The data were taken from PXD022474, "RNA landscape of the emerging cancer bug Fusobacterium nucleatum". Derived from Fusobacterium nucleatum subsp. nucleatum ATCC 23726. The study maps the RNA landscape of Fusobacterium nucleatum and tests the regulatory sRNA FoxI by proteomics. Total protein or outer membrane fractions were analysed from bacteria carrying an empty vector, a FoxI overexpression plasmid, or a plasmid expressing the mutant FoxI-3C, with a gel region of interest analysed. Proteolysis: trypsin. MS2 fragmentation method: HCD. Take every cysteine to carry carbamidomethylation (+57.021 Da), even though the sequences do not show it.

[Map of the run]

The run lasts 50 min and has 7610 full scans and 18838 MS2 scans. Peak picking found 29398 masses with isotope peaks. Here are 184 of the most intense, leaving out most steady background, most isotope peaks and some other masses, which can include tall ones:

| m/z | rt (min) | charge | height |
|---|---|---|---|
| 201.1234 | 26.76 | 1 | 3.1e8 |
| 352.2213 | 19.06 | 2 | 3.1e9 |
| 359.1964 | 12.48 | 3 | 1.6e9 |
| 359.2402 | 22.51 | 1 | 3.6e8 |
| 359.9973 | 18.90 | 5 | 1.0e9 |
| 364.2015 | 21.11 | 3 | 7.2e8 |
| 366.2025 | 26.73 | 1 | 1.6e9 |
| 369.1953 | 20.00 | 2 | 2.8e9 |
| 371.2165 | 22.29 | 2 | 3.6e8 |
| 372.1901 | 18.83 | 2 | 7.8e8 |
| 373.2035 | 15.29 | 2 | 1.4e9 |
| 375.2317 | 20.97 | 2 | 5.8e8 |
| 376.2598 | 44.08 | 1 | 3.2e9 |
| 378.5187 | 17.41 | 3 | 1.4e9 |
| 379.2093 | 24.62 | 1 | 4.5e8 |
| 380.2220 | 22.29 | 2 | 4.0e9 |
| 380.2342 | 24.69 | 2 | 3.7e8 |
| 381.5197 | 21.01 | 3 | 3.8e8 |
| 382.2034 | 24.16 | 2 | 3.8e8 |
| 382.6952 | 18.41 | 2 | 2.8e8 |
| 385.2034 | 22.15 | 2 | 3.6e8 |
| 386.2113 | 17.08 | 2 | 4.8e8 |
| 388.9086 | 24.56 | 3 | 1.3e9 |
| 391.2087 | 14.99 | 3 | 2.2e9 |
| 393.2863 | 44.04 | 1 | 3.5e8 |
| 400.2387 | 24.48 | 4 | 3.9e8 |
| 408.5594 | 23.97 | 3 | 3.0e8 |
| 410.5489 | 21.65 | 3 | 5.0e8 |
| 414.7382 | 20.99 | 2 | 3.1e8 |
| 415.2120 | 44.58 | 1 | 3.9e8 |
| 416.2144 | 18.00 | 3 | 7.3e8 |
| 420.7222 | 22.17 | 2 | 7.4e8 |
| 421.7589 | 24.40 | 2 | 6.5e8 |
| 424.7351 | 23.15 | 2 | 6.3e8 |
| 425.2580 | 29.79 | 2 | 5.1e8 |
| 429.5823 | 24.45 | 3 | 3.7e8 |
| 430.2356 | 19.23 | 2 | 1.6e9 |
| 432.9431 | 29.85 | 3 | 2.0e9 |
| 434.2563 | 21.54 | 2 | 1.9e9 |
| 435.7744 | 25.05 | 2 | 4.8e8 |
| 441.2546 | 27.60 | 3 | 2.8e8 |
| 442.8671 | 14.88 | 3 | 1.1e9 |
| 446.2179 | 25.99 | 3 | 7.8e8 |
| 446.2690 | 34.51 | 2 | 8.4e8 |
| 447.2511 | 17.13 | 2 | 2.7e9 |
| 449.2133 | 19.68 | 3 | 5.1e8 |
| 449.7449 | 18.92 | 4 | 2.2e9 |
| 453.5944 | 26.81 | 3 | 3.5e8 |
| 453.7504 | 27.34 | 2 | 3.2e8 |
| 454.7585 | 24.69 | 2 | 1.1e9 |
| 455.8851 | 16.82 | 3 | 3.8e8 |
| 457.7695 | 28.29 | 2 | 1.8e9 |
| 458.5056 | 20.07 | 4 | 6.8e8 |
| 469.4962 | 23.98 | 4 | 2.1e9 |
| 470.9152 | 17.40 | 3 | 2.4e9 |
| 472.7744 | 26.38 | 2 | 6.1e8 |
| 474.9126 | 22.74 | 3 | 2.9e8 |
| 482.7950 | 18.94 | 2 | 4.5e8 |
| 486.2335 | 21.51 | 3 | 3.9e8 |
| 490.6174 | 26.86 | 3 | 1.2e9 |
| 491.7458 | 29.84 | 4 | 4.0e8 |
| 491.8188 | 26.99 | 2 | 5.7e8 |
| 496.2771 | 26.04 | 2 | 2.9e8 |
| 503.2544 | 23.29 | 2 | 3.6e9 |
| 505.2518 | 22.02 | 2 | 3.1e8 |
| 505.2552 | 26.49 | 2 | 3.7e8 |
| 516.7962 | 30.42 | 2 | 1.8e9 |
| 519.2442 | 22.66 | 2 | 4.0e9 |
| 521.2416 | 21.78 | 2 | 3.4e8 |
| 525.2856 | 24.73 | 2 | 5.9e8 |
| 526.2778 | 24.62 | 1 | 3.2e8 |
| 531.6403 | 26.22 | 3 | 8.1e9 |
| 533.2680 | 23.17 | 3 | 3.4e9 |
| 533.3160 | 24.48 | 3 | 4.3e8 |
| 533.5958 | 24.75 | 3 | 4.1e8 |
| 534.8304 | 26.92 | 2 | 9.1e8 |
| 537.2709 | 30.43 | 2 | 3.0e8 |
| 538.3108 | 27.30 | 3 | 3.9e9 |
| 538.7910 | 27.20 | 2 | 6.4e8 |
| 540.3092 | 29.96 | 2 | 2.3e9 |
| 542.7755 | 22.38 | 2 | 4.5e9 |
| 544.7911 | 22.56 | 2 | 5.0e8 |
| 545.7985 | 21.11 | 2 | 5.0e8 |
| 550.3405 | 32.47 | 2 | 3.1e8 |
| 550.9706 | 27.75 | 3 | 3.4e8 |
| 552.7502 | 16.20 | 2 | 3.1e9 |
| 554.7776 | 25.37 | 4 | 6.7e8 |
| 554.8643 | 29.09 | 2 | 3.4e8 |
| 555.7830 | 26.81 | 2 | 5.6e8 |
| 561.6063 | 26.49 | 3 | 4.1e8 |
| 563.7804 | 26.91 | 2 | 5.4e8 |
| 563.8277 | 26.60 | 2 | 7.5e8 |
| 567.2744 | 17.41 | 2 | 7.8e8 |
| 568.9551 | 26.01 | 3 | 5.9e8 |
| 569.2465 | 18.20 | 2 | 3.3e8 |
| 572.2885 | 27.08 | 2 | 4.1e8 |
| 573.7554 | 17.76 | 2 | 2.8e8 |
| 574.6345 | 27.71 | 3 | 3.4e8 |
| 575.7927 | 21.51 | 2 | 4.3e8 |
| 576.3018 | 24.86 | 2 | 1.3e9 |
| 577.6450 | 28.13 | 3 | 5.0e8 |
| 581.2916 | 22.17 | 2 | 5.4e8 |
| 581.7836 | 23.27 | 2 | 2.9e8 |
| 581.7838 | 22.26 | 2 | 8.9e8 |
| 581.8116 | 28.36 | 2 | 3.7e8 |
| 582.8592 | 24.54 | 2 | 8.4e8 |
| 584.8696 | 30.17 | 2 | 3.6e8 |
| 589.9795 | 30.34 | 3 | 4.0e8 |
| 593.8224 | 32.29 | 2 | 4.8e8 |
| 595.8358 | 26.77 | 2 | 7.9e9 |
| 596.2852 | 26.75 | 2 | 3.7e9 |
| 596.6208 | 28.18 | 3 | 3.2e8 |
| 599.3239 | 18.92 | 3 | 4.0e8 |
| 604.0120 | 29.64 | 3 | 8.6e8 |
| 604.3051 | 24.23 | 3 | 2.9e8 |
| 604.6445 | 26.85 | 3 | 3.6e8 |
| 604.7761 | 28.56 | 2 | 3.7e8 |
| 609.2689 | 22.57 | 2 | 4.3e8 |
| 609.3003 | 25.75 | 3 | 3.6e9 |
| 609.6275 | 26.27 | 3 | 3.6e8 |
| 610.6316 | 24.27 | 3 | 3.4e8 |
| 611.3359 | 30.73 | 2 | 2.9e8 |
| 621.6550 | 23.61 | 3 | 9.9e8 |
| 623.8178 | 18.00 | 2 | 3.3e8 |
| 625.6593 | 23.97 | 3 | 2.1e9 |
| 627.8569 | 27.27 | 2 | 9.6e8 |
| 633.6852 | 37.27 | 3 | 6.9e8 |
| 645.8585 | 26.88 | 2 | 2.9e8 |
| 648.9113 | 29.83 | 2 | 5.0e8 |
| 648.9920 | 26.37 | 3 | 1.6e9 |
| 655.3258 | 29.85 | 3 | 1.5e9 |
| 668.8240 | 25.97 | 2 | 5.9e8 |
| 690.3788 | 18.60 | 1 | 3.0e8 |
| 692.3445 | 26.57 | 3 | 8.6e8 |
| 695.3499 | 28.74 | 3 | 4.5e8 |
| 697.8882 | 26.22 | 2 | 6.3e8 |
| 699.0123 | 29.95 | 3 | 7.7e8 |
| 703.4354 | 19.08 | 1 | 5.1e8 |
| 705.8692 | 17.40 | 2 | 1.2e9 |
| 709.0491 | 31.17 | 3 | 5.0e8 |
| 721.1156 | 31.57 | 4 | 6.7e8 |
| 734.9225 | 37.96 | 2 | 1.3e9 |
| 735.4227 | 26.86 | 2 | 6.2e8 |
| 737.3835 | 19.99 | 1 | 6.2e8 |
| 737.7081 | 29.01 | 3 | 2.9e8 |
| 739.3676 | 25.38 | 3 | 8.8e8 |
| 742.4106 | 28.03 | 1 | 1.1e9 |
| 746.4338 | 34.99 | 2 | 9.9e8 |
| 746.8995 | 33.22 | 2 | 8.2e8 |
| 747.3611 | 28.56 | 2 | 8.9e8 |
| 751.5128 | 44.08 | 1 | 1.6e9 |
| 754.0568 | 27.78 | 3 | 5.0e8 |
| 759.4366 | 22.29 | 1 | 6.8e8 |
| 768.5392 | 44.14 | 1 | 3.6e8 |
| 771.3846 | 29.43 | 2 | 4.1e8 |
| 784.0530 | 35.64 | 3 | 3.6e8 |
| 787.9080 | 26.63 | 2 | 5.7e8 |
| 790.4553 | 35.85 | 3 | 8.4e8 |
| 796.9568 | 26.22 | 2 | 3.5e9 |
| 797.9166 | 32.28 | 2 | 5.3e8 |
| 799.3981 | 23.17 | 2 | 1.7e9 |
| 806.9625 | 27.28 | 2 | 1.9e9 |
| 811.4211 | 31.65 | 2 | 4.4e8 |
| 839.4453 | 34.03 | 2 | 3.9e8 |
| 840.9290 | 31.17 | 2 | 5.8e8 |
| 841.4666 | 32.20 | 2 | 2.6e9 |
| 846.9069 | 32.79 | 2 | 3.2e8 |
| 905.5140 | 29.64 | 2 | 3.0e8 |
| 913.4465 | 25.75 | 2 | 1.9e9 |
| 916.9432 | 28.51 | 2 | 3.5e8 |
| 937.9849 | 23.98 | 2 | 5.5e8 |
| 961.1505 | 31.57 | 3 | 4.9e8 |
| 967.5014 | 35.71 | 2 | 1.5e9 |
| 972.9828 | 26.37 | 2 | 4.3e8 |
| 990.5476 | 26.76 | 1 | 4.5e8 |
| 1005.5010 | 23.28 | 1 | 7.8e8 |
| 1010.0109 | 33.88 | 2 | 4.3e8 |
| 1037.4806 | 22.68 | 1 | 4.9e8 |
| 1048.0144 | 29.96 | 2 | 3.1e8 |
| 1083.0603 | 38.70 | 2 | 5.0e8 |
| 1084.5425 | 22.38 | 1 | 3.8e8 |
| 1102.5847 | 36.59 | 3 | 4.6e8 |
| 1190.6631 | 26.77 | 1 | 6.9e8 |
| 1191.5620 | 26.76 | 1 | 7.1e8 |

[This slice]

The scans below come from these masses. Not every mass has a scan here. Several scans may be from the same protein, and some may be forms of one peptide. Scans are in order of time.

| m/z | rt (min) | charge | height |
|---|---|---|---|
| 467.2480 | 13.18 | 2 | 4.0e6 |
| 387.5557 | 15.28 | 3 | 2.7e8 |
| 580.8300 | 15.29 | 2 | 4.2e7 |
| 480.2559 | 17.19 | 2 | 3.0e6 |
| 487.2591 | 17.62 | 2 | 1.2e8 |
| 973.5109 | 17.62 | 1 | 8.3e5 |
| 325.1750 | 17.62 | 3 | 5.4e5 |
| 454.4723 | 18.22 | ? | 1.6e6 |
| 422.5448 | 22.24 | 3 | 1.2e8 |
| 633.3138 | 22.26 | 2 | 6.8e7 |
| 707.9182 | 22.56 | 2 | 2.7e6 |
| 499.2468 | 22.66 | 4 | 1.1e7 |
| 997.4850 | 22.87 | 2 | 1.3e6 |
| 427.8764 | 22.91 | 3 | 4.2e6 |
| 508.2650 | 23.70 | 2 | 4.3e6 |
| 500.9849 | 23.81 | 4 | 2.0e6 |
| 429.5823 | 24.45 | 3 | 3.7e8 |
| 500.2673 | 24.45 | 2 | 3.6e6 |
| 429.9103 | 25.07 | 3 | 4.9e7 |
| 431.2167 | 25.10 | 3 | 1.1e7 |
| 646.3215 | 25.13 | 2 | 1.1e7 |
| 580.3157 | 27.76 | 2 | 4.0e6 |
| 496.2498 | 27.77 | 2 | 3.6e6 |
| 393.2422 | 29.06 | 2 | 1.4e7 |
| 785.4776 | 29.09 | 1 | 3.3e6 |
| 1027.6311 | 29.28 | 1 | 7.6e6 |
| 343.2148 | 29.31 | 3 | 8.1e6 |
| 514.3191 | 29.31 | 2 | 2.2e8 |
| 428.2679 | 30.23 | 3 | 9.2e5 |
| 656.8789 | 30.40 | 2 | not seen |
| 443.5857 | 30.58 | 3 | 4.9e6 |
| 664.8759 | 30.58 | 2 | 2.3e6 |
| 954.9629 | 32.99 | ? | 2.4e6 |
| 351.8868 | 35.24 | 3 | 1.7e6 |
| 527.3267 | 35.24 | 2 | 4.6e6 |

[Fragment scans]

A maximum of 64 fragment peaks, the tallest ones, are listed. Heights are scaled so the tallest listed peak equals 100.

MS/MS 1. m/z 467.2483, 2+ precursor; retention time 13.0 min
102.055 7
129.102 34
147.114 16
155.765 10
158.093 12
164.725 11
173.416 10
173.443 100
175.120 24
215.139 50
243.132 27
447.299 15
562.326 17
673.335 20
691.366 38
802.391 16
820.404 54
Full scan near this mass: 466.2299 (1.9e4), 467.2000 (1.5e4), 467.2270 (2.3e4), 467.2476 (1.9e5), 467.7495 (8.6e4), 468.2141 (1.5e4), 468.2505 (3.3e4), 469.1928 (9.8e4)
Labelled peaks:
ion	m/z
y1 +K	147.11
y4 +KAT	447.30
y5 +D	562.33
y6 +E	691.37
y7 +E	820.40
b2 +IE	243.13
y1-H2O	129.10
y7-H2O	802.39
a2	215.14
E immonium	102.06
Possible sequences:
#1 IEEDKATK (prob. 99%)
Source protein: Phosphoglycerate kinase (pgk, Q8RFN7)

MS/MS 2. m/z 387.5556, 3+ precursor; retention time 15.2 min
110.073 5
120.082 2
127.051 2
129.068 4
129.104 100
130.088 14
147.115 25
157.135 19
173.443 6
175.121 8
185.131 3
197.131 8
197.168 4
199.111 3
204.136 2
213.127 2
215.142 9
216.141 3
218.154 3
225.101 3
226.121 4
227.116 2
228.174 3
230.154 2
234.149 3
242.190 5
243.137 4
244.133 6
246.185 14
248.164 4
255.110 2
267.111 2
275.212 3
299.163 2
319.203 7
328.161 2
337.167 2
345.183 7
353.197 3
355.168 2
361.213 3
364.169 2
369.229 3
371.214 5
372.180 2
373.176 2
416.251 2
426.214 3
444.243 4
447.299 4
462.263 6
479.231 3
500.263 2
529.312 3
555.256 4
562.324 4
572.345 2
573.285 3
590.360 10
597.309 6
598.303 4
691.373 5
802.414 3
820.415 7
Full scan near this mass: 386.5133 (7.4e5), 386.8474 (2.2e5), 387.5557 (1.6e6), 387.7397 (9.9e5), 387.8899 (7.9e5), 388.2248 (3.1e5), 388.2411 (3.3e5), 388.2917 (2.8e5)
Against scan 1, the neutral mass is about 227.16 Da heavier. Shared peaks include that scan's y1, y4, y5, y6 and y7.
Labelled peaks:
ion	m/z
y1 +K	147.12
y2 +T	248.16
y3 +A	319.20
y4 +K	447.30
y5 +D	562.32
y6 +E	691.37
y7 +E	820.42
b2 +VK	228.17
y1-H2O	129.10
y1-NH3	130.09
y2-H2O	230.15
EDK-H2O internal	355.17
IEE internal	372.18
EDK internal	373.18
Possible sequences:
#1 VKIEEDKATK (prob. 99%)
Source protein: Phosphoglycerate kinase (pgk, Q8RFN7)

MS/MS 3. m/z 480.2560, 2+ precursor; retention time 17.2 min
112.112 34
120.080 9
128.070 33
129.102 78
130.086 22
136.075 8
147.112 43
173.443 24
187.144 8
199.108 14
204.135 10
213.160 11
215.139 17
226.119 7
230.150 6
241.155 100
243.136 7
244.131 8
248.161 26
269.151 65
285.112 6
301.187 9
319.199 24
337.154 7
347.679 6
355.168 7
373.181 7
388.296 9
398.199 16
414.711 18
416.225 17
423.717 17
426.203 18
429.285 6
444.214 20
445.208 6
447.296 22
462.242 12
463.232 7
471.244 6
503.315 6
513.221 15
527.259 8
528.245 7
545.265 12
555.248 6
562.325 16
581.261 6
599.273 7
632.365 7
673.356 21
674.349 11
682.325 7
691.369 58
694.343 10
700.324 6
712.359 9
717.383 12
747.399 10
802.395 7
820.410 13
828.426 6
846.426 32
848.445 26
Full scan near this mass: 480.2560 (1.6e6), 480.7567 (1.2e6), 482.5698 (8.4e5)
Relative to scan 1, the neutral mass is about 26.02 Da heavier. Recurring here: scan 1's y1, y4, y5, y6 and y7. Moved by the same mass: that scan's b2 to 269.15.
Labelled peaks:
ion	m/z
y1 +K	147.11
y2 +T	248.16
y3 +A	319.20
y4 +K	447.30
y5 +D	562.33
y6 +E	691.37
y7 +E	820.41
b2 +(+26)-IE	269.15
b3 +E	398.20
b4 +D	513.22
b6 +KA	712.36
y1-H2O	129.10
y1-NH3	130.09
y2-H2O	230.15
y3-H2O	301.19
y4-H2O	429.29
y6-H2O	673.36
y6-NH3	674.35
y7-H2O	802.40
b6-H2O	694.34
b6-H2O²⁺	347.68
a1	112.11
a2	241.16
parent-H2O²⁺	471.24
DK internal	244.13
EDKA internal	444.21
Possible sequences:
#1 (+26)-IEEDKATK (prob. 80%)
#2 other (prob. 20%)
Source protein: Phosphoglycerate kinase (pgk, Q8RFN7), if the peptide is right

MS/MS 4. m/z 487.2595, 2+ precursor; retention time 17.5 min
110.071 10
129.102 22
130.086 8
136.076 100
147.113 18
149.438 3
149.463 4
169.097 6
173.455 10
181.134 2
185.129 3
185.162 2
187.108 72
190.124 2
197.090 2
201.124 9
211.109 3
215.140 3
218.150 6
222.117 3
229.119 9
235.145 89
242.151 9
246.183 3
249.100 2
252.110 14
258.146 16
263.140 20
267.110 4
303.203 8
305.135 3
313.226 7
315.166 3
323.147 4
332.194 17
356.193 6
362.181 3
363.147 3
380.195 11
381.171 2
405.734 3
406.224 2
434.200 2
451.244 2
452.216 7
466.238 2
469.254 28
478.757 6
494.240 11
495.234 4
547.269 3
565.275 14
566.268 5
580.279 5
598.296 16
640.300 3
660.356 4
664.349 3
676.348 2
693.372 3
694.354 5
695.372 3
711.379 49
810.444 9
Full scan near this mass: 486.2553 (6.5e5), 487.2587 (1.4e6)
Labelled peaks:
ion	m/z
y1 +K	147.11
y2 +A	218.15
y3 +N	332.19
y4 +H	469.25
y5 +E	598.30
y6 +L	711.38
y6²⁺	356.19
y7 +V	810.44
y7²⁺	405.73
b2 +YV	263.14
y1-H2O	129.10
y1-NH3	130.09
y2-NH3	201.12
y3-NH3	315.17
y4-H2O	451.24
y5-H2O	580.28
y6-H2O	693.37
y6-NH3	694.35
a2	235.15
EH-H2O internal	249.10
HN internal	252.11
EH internal	267.11
HNA internal	323.15
LEH-H2O internal	362.18
LEH internal	380.20
LEHN internal	494.24
H immonium	110.07
Y immonium	136.08
Possible sequences:
#1 YVLEHNAK (prob. 99%)
Source protein: Phosphoglycerate kinase (pgk, Q8RFN7)

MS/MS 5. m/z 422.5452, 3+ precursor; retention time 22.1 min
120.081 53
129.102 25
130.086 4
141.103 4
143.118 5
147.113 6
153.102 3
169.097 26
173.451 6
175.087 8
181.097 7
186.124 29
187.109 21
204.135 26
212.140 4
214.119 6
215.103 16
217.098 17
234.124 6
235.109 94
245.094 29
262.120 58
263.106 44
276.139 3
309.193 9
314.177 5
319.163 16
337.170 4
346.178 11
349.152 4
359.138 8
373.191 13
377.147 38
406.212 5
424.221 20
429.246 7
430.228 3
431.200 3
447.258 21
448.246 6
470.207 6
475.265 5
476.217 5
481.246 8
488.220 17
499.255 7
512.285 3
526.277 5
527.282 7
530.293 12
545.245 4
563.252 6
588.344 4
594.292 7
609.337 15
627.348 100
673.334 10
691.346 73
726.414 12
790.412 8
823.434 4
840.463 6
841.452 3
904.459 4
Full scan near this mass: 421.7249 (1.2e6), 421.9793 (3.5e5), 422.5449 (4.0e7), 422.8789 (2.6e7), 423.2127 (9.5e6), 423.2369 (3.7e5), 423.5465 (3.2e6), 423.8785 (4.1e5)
Labelled peaks:
ion	m/z
y1 +K	147.11
y2 +G	204.14
y3 +D	319.16
y4 +K	447.26
y5 +M(ox)	594.29
y6 +P	691.35
y6²⁺	346.18
y7 +V	790.41
y8 +N	904.46
b2 +VD	215.10
b4 +FN	476.22
y1-H2O	129.10
y1-NH3	130.09
y2-H2O	186.12
y4-H2O	429.25
y4-NH3	430.23
y5-CH4SO	530.29
y6-CH4SO	627.35
y6-H2O	673.33
y6-CH4SO²⁺	314.18
y6-H2O²⁺	337.17
y7-CH4SO	726.41
y8-CH4SO	840.46
a2	187.11
PM(ox)K internal	373.19
DFN internal	377.15
PM(ox)KD internal	488.22
PM(ox)KDG internal	545.25
F immonium	120.08
Possible sequences:
#1 VDFNVPM(ox)KDGK (prob. 99%)
Source protein: Phosphoglycerate kinase (pgk, Q8RFN7)

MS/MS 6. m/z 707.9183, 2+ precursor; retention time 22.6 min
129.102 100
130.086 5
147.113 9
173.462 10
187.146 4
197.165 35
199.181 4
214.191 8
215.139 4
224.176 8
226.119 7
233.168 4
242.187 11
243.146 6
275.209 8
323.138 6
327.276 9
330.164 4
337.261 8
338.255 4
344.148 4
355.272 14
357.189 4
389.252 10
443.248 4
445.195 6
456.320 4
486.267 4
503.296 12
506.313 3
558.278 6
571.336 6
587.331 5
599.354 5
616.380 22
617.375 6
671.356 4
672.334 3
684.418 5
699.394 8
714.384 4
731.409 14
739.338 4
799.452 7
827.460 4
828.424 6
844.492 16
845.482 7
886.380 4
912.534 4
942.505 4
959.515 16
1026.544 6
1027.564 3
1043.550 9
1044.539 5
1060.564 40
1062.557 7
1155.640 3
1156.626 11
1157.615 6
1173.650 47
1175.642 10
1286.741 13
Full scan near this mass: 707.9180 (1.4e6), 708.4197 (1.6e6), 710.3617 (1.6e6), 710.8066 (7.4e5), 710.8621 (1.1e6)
Labelled peaks:
ion	m/z
y1 +K	147.11
y2 +K	275.21
y3 +N	389.25
y4 +N	503.30
y5 +L	616.38
y6 +D	731.41
y7 +L	844.49
y8 +D	959.52
y9 +T	1060.56
y10 +I	1173.65
y10²⁺	587.33
y11 +I	1286.74
b2 +KI	242.19
b3 +I	355.27
b4 +T	456.32
b7 +DLD	799.45
b8 +L	912.53
y1-H2O	129.10
y1-NH3	130.09
y4-NH3	486.27
y5-NH3	599.35
y6-NH3	714.38
y7-NH3	827.46
y8-NH3	942.51
y9-NH3	1043.55
y10-H2O	1155.64
y10-NH3	1156.63
b2-H2O	224.18
b3-H2O	337.26
a2	214.19
a3	327.28
parent-NH3²⁺	699.39
IT-CO internal	187.15
IT internal	215.14
NK internal	243.15
ITD internal	330.16
DLD internal	344.15
NNK internal	357.19
IITD internal	443.25
TDLD internal	445.20
Possible sequences:
#1 KIITDLDLNNKK (prob. 50%)
#2 KLITDLDLNNKK (prob. 50%)
I/L variants: identical fragment masses.
Source protein: Phosphoglycerate kinase (pgk, Q8RFN7)

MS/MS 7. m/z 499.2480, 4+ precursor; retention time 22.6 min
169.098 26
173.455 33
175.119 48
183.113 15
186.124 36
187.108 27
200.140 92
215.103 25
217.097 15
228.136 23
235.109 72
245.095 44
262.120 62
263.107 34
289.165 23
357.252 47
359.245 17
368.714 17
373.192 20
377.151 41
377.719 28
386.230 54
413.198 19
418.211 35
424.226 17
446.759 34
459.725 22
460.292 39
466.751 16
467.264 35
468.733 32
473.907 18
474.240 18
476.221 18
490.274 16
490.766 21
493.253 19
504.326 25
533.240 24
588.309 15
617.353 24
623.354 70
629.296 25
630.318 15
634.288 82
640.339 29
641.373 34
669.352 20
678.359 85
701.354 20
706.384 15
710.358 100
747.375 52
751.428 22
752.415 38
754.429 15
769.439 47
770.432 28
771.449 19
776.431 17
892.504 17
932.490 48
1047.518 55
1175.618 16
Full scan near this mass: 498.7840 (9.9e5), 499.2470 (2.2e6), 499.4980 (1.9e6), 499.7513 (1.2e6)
Against scan 5, this peptide measures about 728.35 Da heavier. Recurring here: scan 5's b2 and b4. Shifted by that mass, divided by the ion's charge: that scan's y2 to 932.49 (y8 here), y3 to 1047.52 (y9 here), y4 to 1175.62 (y10 here), y6²⁺ to 710.36 (y12²⁺ here).
Labelled peaks:
ion	m/z
y1 +R	175.12
y2 +N	289.17
y3 +E	418.21
y4 +D	533.24
y5 +T	634.29
y6 +I	747.38
y8 +GK	932.49
y8²⁺	466.75
y9 +D	1047.52
y10 +K	1175.62
y10²⁺	588.31
y12²⁺ +PM(ox)	710.36
y12³⁺	473.91
b2 +VD	215.10
b4 +FN	476.22
b8²⁺	474.24
y12-CH4SO²⁺	678.36
y12-H2O²⁺	701.35
a2	187.11
PM(ox)K internal	373.19
DFN internal	377.15
Possible sequences:
#1 VDFNVPM(ox)KDGKITDENR (prob. 99%)
Source protein: Phosphoglycerate kinase (pgk, Q8RFN7)

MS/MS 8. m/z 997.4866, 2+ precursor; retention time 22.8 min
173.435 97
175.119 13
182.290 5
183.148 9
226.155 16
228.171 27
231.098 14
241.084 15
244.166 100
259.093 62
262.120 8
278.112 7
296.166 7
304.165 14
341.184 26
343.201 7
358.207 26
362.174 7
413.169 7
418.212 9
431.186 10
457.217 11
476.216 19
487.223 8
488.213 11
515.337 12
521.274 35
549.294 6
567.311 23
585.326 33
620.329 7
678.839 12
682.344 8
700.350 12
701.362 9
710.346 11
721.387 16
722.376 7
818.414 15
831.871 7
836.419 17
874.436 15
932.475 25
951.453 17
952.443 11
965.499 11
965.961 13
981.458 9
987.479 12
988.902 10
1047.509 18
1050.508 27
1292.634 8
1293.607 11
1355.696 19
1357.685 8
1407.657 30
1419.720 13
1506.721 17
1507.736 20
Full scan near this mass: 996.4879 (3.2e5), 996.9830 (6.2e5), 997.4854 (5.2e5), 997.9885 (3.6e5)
The same neutral mass as scan 7, in a different charge state and at about the same time. Shared peaks include that scan's b4, y1, y3, y8, y9 and y12²⁺.
Labelled peaks:
ion	m/z
y1 +R	175.12
y3 +EN	418.21
y8	932.48
y9 +D	1047.51
y12²⁺ +PM(ox)K	710.35
b3 +VDF	362.17
b4 +N	476.22
y12-CH4SO	1355.70
b13-H2O²⁺	722.38
Possible sequences:
#1 VDFNVPM(ox)KDGKITDENR (prob. 90%)
Source protein: Phosphoglycerate kinase (pgk, Q8RFN7)
Another precursor seems to contribute: EEVKVDNQVDDTVYNPK, charge 2, m/z 996.48; its peaks: y2 244.17, b2 259.09, y3 358.21, y4 521.27, b5 585.33, b6 700.35, y6 721.39, y7 836.42, y9 1050.51

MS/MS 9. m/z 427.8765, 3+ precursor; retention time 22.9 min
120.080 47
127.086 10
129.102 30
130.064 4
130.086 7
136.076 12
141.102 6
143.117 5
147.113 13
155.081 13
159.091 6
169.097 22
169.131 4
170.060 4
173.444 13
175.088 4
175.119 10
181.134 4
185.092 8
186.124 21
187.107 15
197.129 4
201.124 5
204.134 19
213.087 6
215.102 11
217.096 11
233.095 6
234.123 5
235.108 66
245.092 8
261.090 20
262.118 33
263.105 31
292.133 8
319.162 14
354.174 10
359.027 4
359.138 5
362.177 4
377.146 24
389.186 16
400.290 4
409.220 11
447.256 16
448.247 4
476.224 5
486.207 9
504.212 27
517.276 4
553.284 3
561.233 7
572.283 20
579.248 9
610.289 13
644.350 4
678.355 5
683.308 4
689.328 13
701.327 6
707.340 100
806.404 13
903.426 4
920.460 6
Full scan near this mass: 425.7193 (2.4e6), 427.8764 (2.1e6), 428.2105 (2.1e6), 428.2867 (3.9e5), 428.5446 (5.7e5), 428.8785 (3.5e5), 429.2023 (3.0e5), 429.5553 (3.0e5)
Relative to scan 5, the neutral mass is about 15.99 Da heavier. The peaks in common include scan 5's b2, y1, y2, y3 and y4. Moved by the same mass, divided by the ion's charge: that scan's y5 to 610.29, y6 to 707.34, y6²⁺ to 354.17, y7 to 806.40, y8 to 920.46.
Labelled peaks:
ion	m/z
y1 +K	147.11
y2 +G	204.13
y3 +D	319.16
y4 +K	447.26
y5 +M(diox)	610.29
y6 +P	707.34
y6²⁺	354.17
y7 +V	806.40
y8 +N	920.46
b2 +VD	215.10
y1-H2O	129.10
y1-NH3	130.09
y2-H2O	186.12
y6-H2O	689.33
y8-NH3	903.43
a2	187.11
DFN internal	377.15
PM(diox)K internal	389.19
PM(diox)KD internal	504.21
PM(diox)KDG internal	561.23
F immonium	120.08
Possible sequences:
#1 VDFNVPM(diox)KDGK (prob. 90%)
Source protein: Phosphoglycerate kinase (pgk, Q8RFN7)

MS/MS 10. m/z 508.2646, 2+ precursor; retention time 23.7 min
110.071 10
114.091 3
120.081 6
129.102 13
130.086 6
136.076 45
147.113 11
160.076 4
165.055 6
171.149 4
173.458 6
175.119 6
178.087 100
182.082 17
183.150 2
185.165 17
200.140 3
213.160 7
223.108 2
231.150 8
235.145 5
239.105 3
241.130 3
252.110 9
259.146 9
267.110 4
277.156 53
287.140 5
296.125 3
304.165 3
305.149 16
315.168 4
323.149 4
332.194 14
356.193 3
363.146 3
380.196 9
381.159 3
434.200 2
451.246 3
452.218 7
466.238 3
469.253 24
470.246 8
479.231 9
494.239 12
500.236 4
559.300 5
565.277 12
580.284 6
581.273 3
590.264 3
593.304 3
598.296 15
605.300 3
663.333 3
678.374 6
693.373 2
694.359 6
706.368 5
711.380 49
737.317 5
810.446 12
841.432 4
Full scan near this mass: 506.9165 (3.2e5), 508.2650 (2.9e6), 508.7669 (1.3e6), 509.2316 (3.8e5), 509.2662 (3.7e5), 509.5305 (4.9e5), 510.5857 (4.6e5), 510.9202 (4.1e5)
Relative to scan 4, the neutral mass is about 42.01 Da heavier. The peaks in common include scan 4's y1, y3, y4, y5, y6, y6²⁺ and y7. Moved by the same mass: that scan's b2 to 305.15.
Labelled peaks:
ion	m/z
y1 +K	147.11
y3 +NA	332.19
y4 +H	469.25
y5 +E	598.30
y6 +L	711.38
y6²⁺	356.19
y7 +V	810.45
b2 +(ac)-YV	305.15
y1-H2O	129.10
y1-NH3	130.09
y2-H2O	200.14
y3-NH3	315.17
y5-H2O	580.28
y5-NH3	581.27
y6-H2O	693.37
y6-NH3	694.36
b2-H2O	287.14
a1	178.09
a2	277.16
VL-CO internal	185.17
VL internal	213.16
HN internal	252.11
EH internal	267.11
HNA internal	323.15
LEH internal	380.20
LEHN internal	494.24
H immonium	110.07
Y immonium	136.08
Possible sequences:
#1 (ac)-YVLEHNAK (prob. 85%)
#2 other (prob. 15%)
Source protein: Phosphoglycerate kinase (pgk, Q8RFN7)

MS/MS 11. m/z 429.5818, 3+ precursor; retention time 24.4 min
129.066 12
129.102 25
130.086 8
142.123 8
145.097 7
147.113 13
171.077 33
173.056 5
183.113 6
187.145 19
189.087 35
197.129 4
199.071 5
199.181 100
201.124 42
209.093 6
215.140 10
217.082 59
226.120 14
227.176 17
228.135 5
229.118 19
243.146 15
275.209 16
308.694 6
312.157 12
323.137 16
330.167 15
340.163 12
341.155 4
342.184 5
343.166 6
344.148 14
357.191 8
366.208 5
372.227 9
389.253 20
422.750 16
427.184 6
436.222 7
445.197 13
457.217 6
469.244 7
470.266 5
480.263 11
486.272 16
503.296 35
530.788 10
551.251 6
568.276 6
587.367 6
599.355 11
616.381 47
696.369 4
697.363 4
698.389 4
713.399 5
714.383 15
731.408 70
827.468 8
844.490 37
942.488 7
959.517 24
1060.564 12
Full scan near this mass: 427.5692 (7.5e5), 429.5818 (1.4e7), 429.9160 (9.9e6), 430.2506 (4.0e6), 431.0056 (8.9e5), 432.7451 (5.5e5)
Labelled peaks:
ion	m/z
y1 +K	147.11
y2 +K	275.21
y3 +N	389.25
y4 +N	503.30
y5 +L	616.38
y5²⁺	308.69
y6 +D	731.41
y6²⁺	366.21
y7 +L	844.49
y7²⁺	422.75
y8 +D	959.52
y8²⁺	480.26
y9 +T	1060.56
y9²⁺	530.79
b2 +II	227.18
y1-H2O	129.10
y1-NH3	130.09
y3-NH3	372.23
y4-NH3	486.27
y5-NH3	599.36
y6-H2O	713.40
y6-NH3	714.38
y7-NH3	827.47
y8-NH3	942.49
a2	199.18
IT-CO internal	187.15
TD-CO internal	189.09
IT-H2O internal	197.13
TD-H2O internal	199.07
DL-CO internal	201.12
IT internal	215.14
TD internal	217.08
LN internal	228.14
DL internal	229.12
NK internal	243.15
ITD-H2O internal	312.16
ITD internal	330.17
DLN internal	343.17
DLD internal	344.15
NNK internal	357.19
TDLD internal	445.20
Possible sequences:
#1 IITDLDLNNKK (prob. 50%)
#2 LITDLDLNNKK (prob. 50%)
I/L variants: identical fragment masses.
Source protein: Phosphoglycerate kinase (pgk, Q8RFN7)

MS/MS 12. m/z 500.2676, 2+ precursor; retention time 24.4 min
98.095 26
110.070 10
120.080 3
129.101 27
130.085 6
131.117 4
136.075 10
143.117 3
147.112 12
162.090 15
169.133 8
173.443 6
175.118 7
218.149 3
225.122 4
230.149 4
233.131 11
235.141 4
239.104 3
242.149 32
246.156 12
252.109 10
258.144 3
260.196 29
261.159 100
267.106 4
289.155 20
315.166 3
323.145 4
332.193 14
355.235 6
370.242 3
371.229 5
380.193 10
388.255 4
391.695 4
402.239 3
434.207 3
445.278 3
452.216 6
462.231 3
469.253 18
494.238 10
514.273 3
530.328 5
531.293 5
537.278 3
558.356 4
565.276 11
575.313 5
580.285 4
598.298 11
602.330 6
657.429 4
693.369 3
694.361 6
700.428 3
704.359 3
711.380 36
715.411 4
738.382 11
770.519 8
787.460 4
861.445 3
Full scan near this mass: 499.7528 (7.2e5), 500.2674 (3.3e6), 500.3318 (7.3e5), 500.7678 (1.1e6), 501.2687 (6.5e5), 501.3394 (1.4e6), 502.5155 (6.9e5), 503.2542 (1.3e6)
Against scan 4, the neutral mass is about 26.02 Da heavier. The peaks in common include that scan's y1, y2, y3, y4, y5 and y6. Moved by the same mass: scan 4's b2 to 289.16.
Labelled peaks:
ion	m/z
y1 +K	147.11
y2 +A	218.15
y3 +N	332.19
y4 +H	469.25
y5 +E	598.30
y6 +L	711.38
b2 +(+26)-YV	289.16
b3 +L	402.24
b6²⁺ +EHN	391.70
y1-H2O	129.10
y1-NH3	130.09
y3-NH3	315.17
y5-H2O	580.29
y6-H2O	693.37
y6-NH3	694.36
a1	162.09
a2	261.16
HN internal	252.11
EH internal	267.11
HNA internal	323.15
LEH internal	380.19
LEHN internal	494.24
H immonium	110.07
Y immonium	136.08
Possible sequences:
#1 (+26)-YVLEHNAK (prob. 80%)
#2 other (prob. 20%)
Source protein: Phosphoglycerate kinase (pgk, Q8RFN7), if the peptide is right

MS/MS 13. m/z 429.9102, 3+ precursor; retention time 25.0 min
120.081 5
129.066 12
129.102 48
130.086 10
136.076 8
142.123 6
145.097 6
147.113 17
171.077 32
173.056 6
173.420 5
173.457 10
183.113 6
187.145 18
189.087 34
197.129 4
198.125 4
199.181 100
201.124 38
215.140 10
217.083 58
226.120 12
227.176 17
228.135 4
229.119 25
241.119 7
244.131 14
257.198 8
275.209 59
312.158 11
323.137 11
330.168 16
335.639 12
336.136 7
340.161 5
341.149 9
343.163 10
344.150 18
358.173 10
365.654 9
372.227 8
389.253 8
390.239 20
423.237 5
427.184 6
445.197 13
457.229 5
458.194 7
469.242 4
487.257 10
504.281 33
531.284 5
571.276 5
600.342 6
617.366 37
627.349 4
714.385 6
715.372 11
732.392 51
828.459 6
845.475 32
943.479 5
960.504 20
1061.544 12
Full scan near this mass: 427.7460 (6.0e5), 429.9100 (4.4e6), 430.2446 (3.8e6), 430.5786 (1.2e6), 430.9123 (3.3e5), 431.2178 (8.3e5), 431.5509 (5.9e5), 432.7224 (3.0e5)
Labelled peaks:
ion	m/z
y1 +K	147.11
y2 +K	275.21
y3 +N(deam)	390.24
y4 +N	504.28
y5 +L	617.37
y6 +D	732.39
y7 +L	845.48
y7²⁺	423.24
y8 +D	960.50
y9 +T	1061.54
y9²⁺	531.28
b2 +II	227.18
y1-H2O	129.10
y1-NH3	130.09
y2-H2O	257.20
y3-H2O	372.23
y4-NH3	487.26
y4-NH3²⁺	244.13
y5-NH3	600.34
y6-H2O	714.39
y6-NH3	715.37
y7-NH3	828.46
y8-NH3	943.48
a2	199.18
IT-CO internal	187.15
TD-CO internal	189.09
IT-H2O internal	197.13
DL-CO internal	201.12
IT internal	215.14
TD internal	217.08
LN internal	228.14
DL internal	229.12
ITD-H2O internal	312.16
ITD internal	330.17
DLN internal	343.16
DLD internal	344.15
NN(deam)K internal	358.17
TDLD internal	445.20
DLDL internal	457.23
DLNN(deam) internal	458.19
Possible sequences:
#1 IITDLDLNN(deam)KK (prob. 45%)
#2 LITDLDLNN(deam)KK (prob. 45%)
#3 IITDLDLN(deam)NKK (prob. 5%)
Source protein: Phosphoglycerate kinase (pgk, Q8RFN7)

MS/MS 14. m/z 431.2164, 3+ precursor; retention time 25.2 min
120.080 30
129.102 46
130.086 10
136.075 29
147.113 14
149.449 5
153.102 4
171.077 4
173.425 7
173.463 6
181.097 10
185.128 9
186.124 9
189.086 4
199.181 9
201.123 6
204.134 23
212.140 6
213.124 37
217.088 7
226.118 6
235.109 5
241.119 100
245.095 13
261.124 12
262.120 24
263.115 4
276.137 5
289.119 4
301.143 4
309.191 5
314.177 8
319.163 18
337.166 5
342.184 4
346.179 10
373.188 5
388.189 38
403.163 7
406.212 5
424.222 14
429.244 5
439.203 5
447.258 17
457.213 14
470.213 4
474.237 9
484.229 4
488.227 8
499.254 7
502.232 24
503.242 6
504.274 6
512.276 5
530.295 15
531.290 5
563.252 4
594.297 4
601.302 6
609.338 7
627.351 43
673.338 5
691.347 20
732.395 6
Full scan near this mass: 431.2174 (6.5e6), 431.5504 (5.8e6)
Against scan 5, this peptide measures about 26.01 Da heavier. Recurring here: scan 5's y1, y2, y3, y4, y5, y6 and y6²⁺. Moved by the same mass: that scan's b2 to 241.12, b4 to 502.23.
Labelled peaks:
ion	m/z
y1 +K	147.11
y2 +G	204.13
y3 +D	319.16
y4 +K	447.26
y5 +M(ox)	594.30
y6 +P	691.35
y6²⁺	346.18
b2 +(+26)-VD	241.12
b3 +F	388.19
b4 +N	502.23
b5 +V	601.30
y1-H2O	129.10
y1-NH3	130.09
y2-H2O	186.12
y4-H2O	429.24
y5-CH4SO	530.30
y6-CH4SO	627.35
y6-H2O	673.34
y6-CH4SO²⁺	314.18
a2	213.12
a4	474.24
PM(ox) internal	245.10
FN internal	262.12
M(ox)K internal	276.14
F immonium	120.08
Possible sequences:
#1 (+26)-VDFNVPM(ox)KDGK (prob. 90%)
Source protein: Phosphoglycerate kinase (pgk, Q8RFN7)

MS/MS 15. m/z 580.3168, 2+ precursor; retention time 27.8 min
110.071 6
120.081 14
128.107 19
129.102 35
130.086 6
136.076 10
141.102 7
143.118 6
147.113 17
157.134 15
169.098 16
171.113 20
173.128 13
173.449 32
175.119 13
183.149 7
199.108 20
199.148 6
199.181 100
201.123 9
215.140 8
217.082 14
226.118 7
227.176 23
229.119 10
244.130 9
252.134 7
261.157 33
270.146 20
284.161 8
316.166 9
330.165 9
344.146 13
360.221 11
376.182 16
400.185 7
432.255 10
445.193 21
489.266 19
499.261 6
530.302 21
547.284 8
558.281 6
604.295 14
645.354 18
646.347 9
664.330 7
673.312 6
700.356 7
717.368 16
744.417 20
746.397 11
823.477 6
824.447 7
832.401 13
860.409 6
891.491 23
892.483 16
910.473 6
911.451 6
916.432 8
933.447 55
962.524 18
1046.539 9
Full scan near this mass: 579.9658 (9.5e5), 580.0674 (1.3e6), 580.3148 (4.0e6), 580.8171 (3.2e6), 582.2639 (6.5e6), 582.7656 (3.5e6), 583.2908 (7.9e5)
Labelled peaks:
ion	m/z
y1 +K	147.11
y2 +N	261.16
y3 +N(deam)	376.18
y4 +L	489.27
y5 +D	604.30
y6 +L	717.37
y7 +D	832.40
y8 +T	933.45
y9 +I	1046.54
b2 +II	227.18
y1-H2O	129.10
y1-NH3	130.09
y2-NH3	244.13
y6-NH3	700.36
y8-NH3	916.43
a2	199.18
ITD internal	330.17
DLD internal	344.15
TDLD internal	445.19
Possible sequences:
#1 IITDLDLN(deam)NK (prob. 50%)
#2 LITDLDLN(deam)NK (prob. 50%)
I/L variants: identical fragment masses.
Source protein: Phosphoglycerate kinase (pgk, Q8RFN7)

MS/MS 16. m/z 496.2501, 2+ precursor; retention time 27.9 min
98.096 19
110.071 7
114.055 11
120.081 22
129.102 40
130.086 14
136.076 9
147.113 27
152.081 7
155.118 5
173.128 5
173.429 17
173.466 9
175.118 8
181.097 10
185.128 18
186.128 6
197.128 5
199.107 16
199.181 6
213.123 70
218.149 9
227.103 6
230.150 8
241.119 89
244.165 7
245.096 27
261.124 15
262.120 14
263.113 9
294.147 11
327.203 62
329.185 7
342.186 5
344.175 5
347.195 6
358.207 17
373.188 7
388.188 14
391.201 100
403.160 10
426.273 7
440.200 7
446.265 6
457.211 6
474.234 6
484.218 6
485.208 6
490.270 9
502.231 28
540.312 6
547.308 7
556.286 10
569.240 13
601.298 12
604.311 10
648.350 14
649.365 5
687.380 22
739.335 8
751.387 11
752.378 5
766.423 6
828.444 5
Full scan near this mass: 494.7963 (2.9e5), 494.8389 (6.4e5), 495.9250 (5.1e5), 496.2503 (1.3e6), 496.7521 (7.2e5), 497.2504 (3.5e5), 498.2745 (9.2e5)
Against scan 14, the neutral mass is about 300.14 Da lighter. The peaks in common include scan 14's b2, b3, b4, b5 and y1. Shifted by that mass: scan 14's y5 to 294.15 (y2 here), y6 to 391.20 (y3 here).
Labelled peaks:
ion	m/z
y1 +K	147.11
y2 +M(ox)	294.15
y3 +P	391.20
y4 +V	490.27
y5 +N	604.31
y6 +F	751.39
b2 +(+26)-VD	241.12
b3 +F	388.19
b4 +N	502.23
b5 +V	601.30
y1-H2O	129.10
y1-NH3	130.09
y2-CH4SO	230.15
y3-CH4SO	327.20
y3-H2O	373.19
y4-CH4SO	426.27
y5-CH4SO	540.31
y6-CH4SO	687.38
b4-H2O	484.22
b4-NH3	485.21
a1	98.10
a2	213.12
a4	474.23
VP internal	197.13
PM(ox) internal	245.10
FN internal	262.12
F immonium	120.08
Possible sequences:
#1 (+26)-VDFNVPM(ox)K (prob. 90%)
Source protein: Phosphoglycerate kinase (pgk, Q8RFN7)

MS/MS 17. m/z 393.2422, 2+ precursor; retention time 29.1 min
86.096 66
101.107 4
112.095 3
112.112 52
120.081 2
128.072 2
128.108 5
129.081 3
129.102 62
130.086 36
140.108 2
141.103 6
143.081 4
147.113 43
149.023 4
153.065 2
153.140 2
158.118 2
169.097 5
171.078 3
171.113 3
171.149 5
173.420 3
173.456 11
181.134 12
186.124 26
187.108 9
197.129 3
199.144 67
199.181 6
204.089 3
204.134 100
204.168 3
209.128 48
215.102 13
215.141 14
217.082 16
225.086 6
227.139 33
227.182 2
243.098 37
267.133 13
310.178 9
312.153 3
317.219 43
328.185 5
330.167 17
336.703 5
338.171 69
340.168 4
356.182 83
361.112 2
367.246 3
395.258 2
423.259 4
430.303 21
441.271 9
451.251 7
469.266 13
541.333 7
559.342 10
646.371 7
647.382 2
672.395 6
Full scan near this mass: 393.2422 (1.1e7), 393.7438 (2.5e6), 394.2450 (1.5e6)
Labelled peaks:
ion	m/z
y1 +K	147.11
y2 +G	204.13
y3 +L	317.22
y4 +L	430.30
y5 +E	559.34
b1 +(+26)-L	140.11
b2 +S	227.14
b3 +E	356.18
b4 +L	469.27
y1-H2O	129.10
y1-NH3	130.09
y2-H2O	186.12
y2-NH3	187.11
y5-H2O	541.33
b2-H2O	209.13
b3-H2O	338.17
b4-H2O	451.25
a1	112.11
a2	199.14
a3	328.19
a4	441.27
LG internal	171.11
SE internal	217.08
SEL-H2O internal	312.15
SEL internal	330.17
L/I immonium	86.10
K immonium	101.11
Possible sequences:
#1 (+26)-LSELLGK (prob. 90%)
Source protein: Phosphoglycerate kinase (pgk, Q8RFN7)

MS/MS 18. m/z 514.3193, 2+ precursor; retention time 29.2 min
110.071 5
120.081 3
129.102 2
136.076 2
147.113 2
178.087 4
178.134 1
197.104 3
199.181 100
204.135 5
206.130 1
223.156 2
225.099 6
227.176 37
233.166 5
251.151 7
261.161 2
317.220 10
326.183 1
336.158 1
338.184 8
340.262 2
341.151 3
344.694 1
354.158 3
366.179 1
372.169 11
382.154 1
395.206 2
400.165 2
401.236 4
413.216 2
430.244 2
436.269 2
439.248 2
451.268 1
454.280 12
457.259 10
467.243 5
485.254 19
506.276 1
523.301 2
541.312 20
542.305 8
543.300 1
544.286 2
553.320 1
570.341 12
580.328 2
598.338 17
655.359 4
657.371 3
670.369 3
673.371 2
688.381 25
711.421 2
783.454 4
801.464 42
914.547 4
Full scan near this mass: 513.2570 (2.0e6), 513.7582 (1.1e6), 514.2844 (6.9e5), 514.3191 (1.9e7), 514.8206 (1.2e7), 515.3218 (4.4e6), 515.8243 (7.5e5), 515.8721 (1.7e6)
Labelled peaks:
ion	m/z
y1 +K	147.11
y2 +G	204.14
y3 +L	317.22
y4 +H	454.28
y5 +S	541.31
y6 +F	688.38
y6²⁺	344.69
y7 +L	801.46
y7²⁺	401.24
y8 +I	914.55
b2 +LI	227.18
b3 +L	340.26
b6 +FSH	711.42
y1-H2O	129.10
y4-H2O	436.27
y5-H2O	523.30
y6-H2O	670.37
y7-H2O	783.45
a2	199.18
SH-CO internal	197.10
HL-CO internal	223.16
SH internal	225.10
LF-CO internal	233.17
HL internal	251.15
LF internal	261.16
SHL internal	338.18
FSH-H2O internal	354.16
FSH internal	372.17
SHLG internal	395.21
LFSH internal	485.25
H immonium	110.07
F immonium	120.08
Possible sequences:
#1 LILFSHLGK (prob. 99%)
Source protein: Phosphoglycerate kinase (pgk, Q8RFN7)

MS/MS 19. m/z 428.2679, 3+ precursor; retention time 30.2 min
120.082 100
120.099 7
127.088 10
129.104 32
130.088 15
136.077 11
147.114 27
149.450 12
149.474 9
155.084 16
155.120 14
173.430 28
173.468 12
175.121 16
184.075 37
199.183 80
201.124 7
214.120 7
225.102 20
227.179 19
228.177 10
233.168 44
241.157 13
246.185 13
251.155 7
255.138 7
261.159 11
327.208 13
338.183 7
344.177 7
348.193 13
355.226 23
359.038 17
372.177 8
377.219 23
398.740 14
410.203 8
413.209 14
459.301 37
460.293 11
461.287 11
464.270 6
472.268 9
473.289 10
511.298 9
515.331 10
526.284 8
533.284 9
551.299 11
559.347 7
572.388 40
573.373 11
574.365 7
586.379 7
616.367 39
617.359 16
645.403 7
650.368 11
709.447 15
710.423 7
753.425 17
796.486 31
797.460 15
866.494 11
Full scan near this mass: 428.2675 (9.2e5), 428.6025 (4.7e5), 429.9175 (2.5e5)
Relative to scan 18, this peptide measures about 255.16 Da heavier. Shared peaks include that scan's b2 and y1. Shifted by that mass, divided by the ion's charge: scan 18's y2 to 459.30 (y4 here), y3 to 572.39 (y5 here), y4 to 709.45 (y6 here), y5 to 796.49 (y7 here), y6²⁺ to 472.27 (y8²⁺ here).
Labelled peaks:
ion	m/z
y1 +K	147.11
y2 +V	246.19
y4 +GK(fo)	459.30
y5 +L	572.39
y6 +H	709.45
y6²⁺	355.23
y7 +S	796.49
y7²⁺	398.74
y8²⁺ +F	472.27
b2 +LI	227.18
b5 +LFS	574.37
y1-H2O	129.10
y1-NH3	130.09
a2	199.18
LGK(fo) internal	327.21
HLGK(fo) internal	464.27
F immonium	120.08
Possible sequences:
#1 LILFSHLGK(fo)VK (prob. 85%)
#2 other (prob. 15%)
Source protein: Phosphoglycerate kinase (pgk, Q8RFN7)

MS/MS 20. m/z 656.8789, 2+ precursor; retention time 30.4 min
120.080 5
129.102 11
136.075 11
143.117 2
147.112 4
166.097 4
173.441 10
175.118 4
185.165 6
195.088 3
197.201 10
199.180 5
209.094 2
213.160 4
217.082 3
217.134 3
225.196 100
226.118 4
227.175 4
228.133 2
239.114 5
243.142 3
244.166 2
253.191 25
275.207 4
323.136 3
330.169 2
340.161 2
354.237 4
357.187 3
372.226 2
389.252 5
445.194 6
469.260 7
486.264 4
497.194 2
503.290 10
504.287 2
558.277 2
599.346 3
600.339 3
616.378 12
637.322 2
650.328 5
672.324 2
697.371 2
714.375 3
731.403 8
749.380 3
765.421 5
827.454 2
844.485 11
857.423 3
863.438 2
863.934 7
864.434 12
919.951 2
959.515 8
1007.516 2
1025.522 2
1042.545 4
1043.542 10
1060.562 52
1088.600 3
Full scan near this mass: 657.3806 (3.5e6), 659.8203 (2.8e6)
Labelled peaks:
ion	m/z
y1 +K	147.11
y2 +K	275.21
y3 +N	389.25
y4 +N	503.29
y5 +L	616.38
y6 +D	731.40
y7 +L	844.49
y8 +D	959.52
y9 +T	1060.56
b2 +(+26)-II	253.19
b3 +T	354.24
b4 +D	469.26
b6 +LD	697.37
y1-H2O	129.10
y3-NH3	372.23
y4-NH3	486.26
y5-NH3	599.35
y6-NH3	714.38
y7-NH3	827.45
y9-H2O	1042.55
y9-NH3	1043.54
a2	225.20
TD internal	217.08
LN internal	228.13
NK internal	243.14
NNK internal	357.19
TDLD internal	445.19
Possible sequences:
#1 (+26)-IITDLDLNNKK (prob. 40%)
#2 (+26)-LITDLDLNNKK (prob. 40%)
#3 other (prob. 20%)
I/L variants: identical fragment masses.
Source protein: Phosphoglycerate kinase (pgk, Q8RFN7), if the peptide is right

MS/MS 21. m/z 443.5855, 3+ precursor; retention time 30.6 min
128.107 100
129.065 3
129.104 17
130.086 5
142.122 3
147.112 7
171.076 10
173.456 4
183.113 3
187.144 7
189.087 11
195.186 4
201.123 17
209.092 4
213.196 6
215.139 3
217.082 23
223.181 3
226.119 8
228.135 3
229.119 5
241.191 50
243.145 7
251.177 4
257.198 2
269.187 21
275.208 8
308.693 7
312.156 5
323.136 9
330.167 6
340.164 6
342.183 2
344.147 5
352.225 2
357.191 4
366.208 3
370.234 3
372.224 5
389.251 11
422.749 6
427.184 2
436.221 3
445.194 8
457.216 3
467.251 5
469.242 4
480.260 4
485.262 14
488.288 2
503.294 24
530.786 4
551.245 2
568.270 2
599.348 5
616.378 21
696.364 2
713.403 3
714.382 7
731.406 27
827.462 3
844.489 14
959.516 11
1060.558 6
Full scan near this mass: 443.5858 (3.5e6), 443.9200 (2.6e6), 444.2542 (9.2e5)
Labelled peaks:
ion	m/z
y1 +K	147.11
y2 +K	275.21
y3 +N	389.25
y4 +N	503.29
y5 +L	616.38
y5²⁺	308.69
y6 +D	731.41
y6²⁺	366.21
y7 +L	844.49
y7²⁺	422.75
y8 +D	959.52
y8²⁺	480.26
y9 +T	1060.56
y9²⁺	530.79
b2 +(ac)-II	269.19
b3 +T	370.23
b4 +D	485.26
y1-H2O	129.10
y1-NH3	130.09
y2-H2O	257.20
y3-NH3	372.22
y5-NH3	599.35
y6-NH3	714.38
y7-NH3	827.46
b2-H2O	251.18
b3-H2O	352.23
b4-H2O	467.25
a1	128.11
a2	241.19
IT-CO internal	187.14
TD-CO internal	189.09
DL-CO internal	201.12
IT internal	215.14
TD internal	217.08
LN internal	228.14
DL internal	229.12
NK internal	243.15
ITD-H2O internal	312.16
ITD internal	330.17
DLD internal	344.15
NNK internal	357.19
TDLD internal	445.19
Possible sequences:
#1 (ac)-IITDLDLNNKK (prob. 45%)
#2 (ac)-LITDLDLNNKK (prob. 45%)
I/L variants: identical fragment masses.
Source protein: Phosphoglycerate kinase (pgk, Q8RFN7)

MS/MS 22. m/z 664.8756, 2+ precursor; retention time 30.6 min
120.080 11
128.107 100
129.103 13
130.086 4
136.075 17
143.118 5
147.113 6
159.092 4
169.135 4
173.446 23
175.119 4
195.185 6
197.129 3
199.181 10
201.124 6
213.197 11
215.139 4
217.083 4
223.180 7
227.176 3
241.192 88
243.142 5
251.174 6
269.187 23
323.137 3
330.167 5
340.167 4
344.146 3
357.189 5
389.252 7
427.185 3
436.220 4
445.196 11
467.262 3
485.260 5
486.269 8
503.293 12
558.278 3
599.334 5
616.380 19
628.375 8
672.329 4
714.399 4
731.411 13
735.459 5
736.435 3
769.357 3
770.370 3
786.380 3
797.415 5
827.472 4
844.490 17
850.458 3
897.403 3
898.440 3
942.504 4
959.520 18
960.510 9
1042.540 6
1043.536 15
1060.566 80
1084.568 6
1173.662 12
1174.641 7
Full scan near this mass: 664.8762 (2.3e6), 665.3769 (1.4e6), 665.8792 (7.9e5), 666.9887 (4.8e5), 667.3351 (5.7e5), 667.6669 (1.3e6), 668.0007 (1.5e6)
Labelled peaks:
ion	m/z
y1 +K	147.11
y3 +NK	389.25
y4 +N	503.29
y5 +L	616.38
y6 +D	731.41
y7 +L	844.49
y8 +D	959.52
y9 +T	1060.57
y10 +I	1173.66
b2 +(ac)-II	269.19
b4 +TD	485.26
y1-H2O	129.10
y1-NH3	130.09
y4-NH3	486.27
y7-NH3	827.47
y9-NH3	1043.54
b2-H2O	251.17
a1	128.11
a2	241.19
IT-H2O internal	197.13
IT internal	215.14
TD internal	217.08
ITD internal	330.17
DLD internal	344.15
NNK internal	357.19
TDLD internal	445.20
Possible sequences:
#1 (ac)-IITDLDLNNKK (prob. 40%)
#2 (ac)-LITDLDLNNKK (prob. 40%)
#3 other (prob. 20%)
I/L variants: identical fragment masses.
Source protein: Phosphoglycerate kinase (pgk, Q8RFN7)

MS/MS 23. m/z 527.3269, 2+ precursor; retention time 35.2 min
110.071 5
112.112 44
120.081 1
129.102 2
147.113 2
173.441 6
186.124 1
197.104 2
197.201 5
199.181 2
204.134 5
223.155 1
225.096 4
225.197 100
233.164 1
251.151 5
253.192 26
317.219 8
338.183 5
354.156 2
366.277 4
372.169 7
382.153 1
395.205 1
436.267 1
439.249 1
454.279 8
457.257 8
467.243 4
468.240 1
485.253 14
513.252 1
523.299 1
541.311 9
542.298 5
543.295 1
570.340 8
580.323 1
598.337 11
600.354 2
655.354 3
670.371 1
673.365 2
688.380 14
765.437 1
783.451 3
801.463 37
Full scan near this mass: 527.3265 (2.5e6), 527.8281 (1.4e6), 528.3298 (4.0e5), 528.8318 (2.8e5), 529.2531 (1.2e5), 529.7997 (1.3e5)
Relative to scan 18, the neutral mass is about 26.02 Da heavier. Shared peaks include that scan's y1, y2, y3, y4, y5, y6 and y7. Moved by the same mass: that scan's b2 to 253.19, b3 to 366.28.
Labelled peaks:
ion	m/z
y1 +K	147.11
y2 +G	204.13
y3 +L	317.22
y4 +H	454.28
y5 +S	541.31
y6 +F	688.38
y7 +L	801.46
b2 +(+26)-LI	253.19
b3 +L	366.28
y1-H2O	129.10
y2-H2O	186.12
y4-H2O	436.27
y5-H2O	523.30
y6-H2O	670.37
y7-H2O	783.45
a1	112.11
a2	225.20
HL-CO internal	223.16
HL internal	251.15
SHL internal	338.18
FSH-H2O internal	354.16
FSH internal	372.17
SHLG internal	395.21
LFSH internal	485.25
H immonium	110.07
F immonium	120.08
Possible sequences:
#1 (+26)-LILFSHLGK (prob. 85%)
#2 other (prob. 15%)
Source protein: Phosphoglycerate kinase (pgk, Q8RFN7)

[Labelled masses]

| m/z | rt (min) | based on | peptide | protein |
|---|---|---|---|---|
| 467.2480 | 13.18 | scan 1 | IEEDKATK | pgk |
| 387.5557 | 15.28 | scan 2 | VKIEEDKATK | pgk |
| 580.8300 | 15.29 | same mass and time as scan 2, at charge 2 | VKIEEDKATK | pgk |
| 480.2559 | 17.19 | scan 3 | (+26)-IEEDKATK (uncertain) | pgk, if the peptide is right |
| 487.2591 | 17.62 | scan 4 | YVLEHNAK | pgk |
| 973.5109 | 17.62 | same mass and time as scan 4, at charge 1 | YVLEHNAK | pgk |
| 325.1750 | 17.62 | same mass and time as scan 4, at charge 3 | YVLEHNAK | pgk |
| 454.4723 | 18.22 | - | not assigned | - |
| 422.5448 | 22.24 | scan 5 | VDFNVPM(ox)KDGK | pgk |
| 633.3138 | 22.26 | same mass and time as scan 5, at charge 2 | VDFNVPM(ox)KDGK | pgk |
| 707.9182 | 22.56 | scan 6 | KIITDLDLNNKK (I or L uncertain) | pgk |
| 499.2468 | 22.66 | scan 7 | VDFNVPM(ox)KDGKITDENR | pgk |
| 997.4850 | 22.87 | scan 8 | VDFNVPM(ox)KDGKITDENR | pgk |
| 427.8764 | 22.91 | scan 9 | VDFNVPM(diox)KDGK | pgk |
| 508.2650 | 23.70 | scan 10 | (ac)-YVLEHNAK | pgk |
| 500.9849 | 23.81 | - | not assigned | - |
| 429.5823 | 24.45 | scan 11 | IITDLDLNNKK (I or L uncertain) | pgk |
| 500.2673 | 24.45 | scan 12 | (+26)-YVLEHNAK (uncertain) | pgk, if the peptide is right |
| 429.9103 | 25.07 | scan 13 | IITDLDLNN(deam)KK (site uncertain) | pgk |
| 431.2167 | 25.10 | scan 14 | (+26)-VDFNVPM(ox)KDGK | pgk |
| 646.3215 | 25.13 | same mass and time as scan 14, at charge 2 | (+26)-VDFNVPM(ox)KDGK | pgk |
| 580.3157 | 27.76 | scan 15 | IITDLDLN(deam)NK (I or L uncertain) | pgk |
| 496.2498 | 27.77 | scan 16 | (+26)-VDFNVPM(ox)K | pgk |
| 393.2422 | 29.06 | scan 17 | (+26)-LSELLGK | pgk |
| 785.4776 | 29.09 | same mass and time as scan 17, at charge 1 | (+26)-LSELLGK | pgk |
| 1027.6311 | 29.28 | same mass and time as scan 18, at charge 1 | LILFSHLGK | pgk |
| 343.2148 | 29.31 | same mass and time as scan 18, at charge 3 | LILFSHLGK | pgk |
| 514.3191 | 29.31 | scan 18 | LILFSHLGK | pgk |
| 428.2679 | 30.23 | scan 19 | LILFSHLGK(fo)VK | pgk |
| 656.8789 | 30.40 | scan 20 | (+26)-IITDLDLNNKK (only a guess) | pgk, if the peptide is right |
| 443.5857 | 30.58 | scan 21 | (ac)-IITDLDLNNKK (I or L uncertain) | pgk |
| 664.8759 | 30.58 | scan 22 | (ac)-IITDLDLNNKK (I or L uncertain) | pgk |
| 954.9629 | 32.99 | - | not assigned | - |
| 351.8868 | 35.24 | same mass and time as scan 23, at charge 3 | (+26)-LILFSHLGK | pgk |
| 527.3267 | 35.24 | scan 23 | (+26)-LILFSHLGK | pgk |

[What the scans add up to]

- Scans 1, 2, 4, 5, 6, 7, 8, 9, 10, 11, 13, 14, 15, 16, 17, 18, 19, 21, 22 and 23: 12 peptides of Phosphoglycerate kinase (pgk, Q8RFN7). These scans cover residues 3-14, 19-35, 45-71 and 80-86 of its 398 residues. Scans 3, 12 and 20 may belong here too.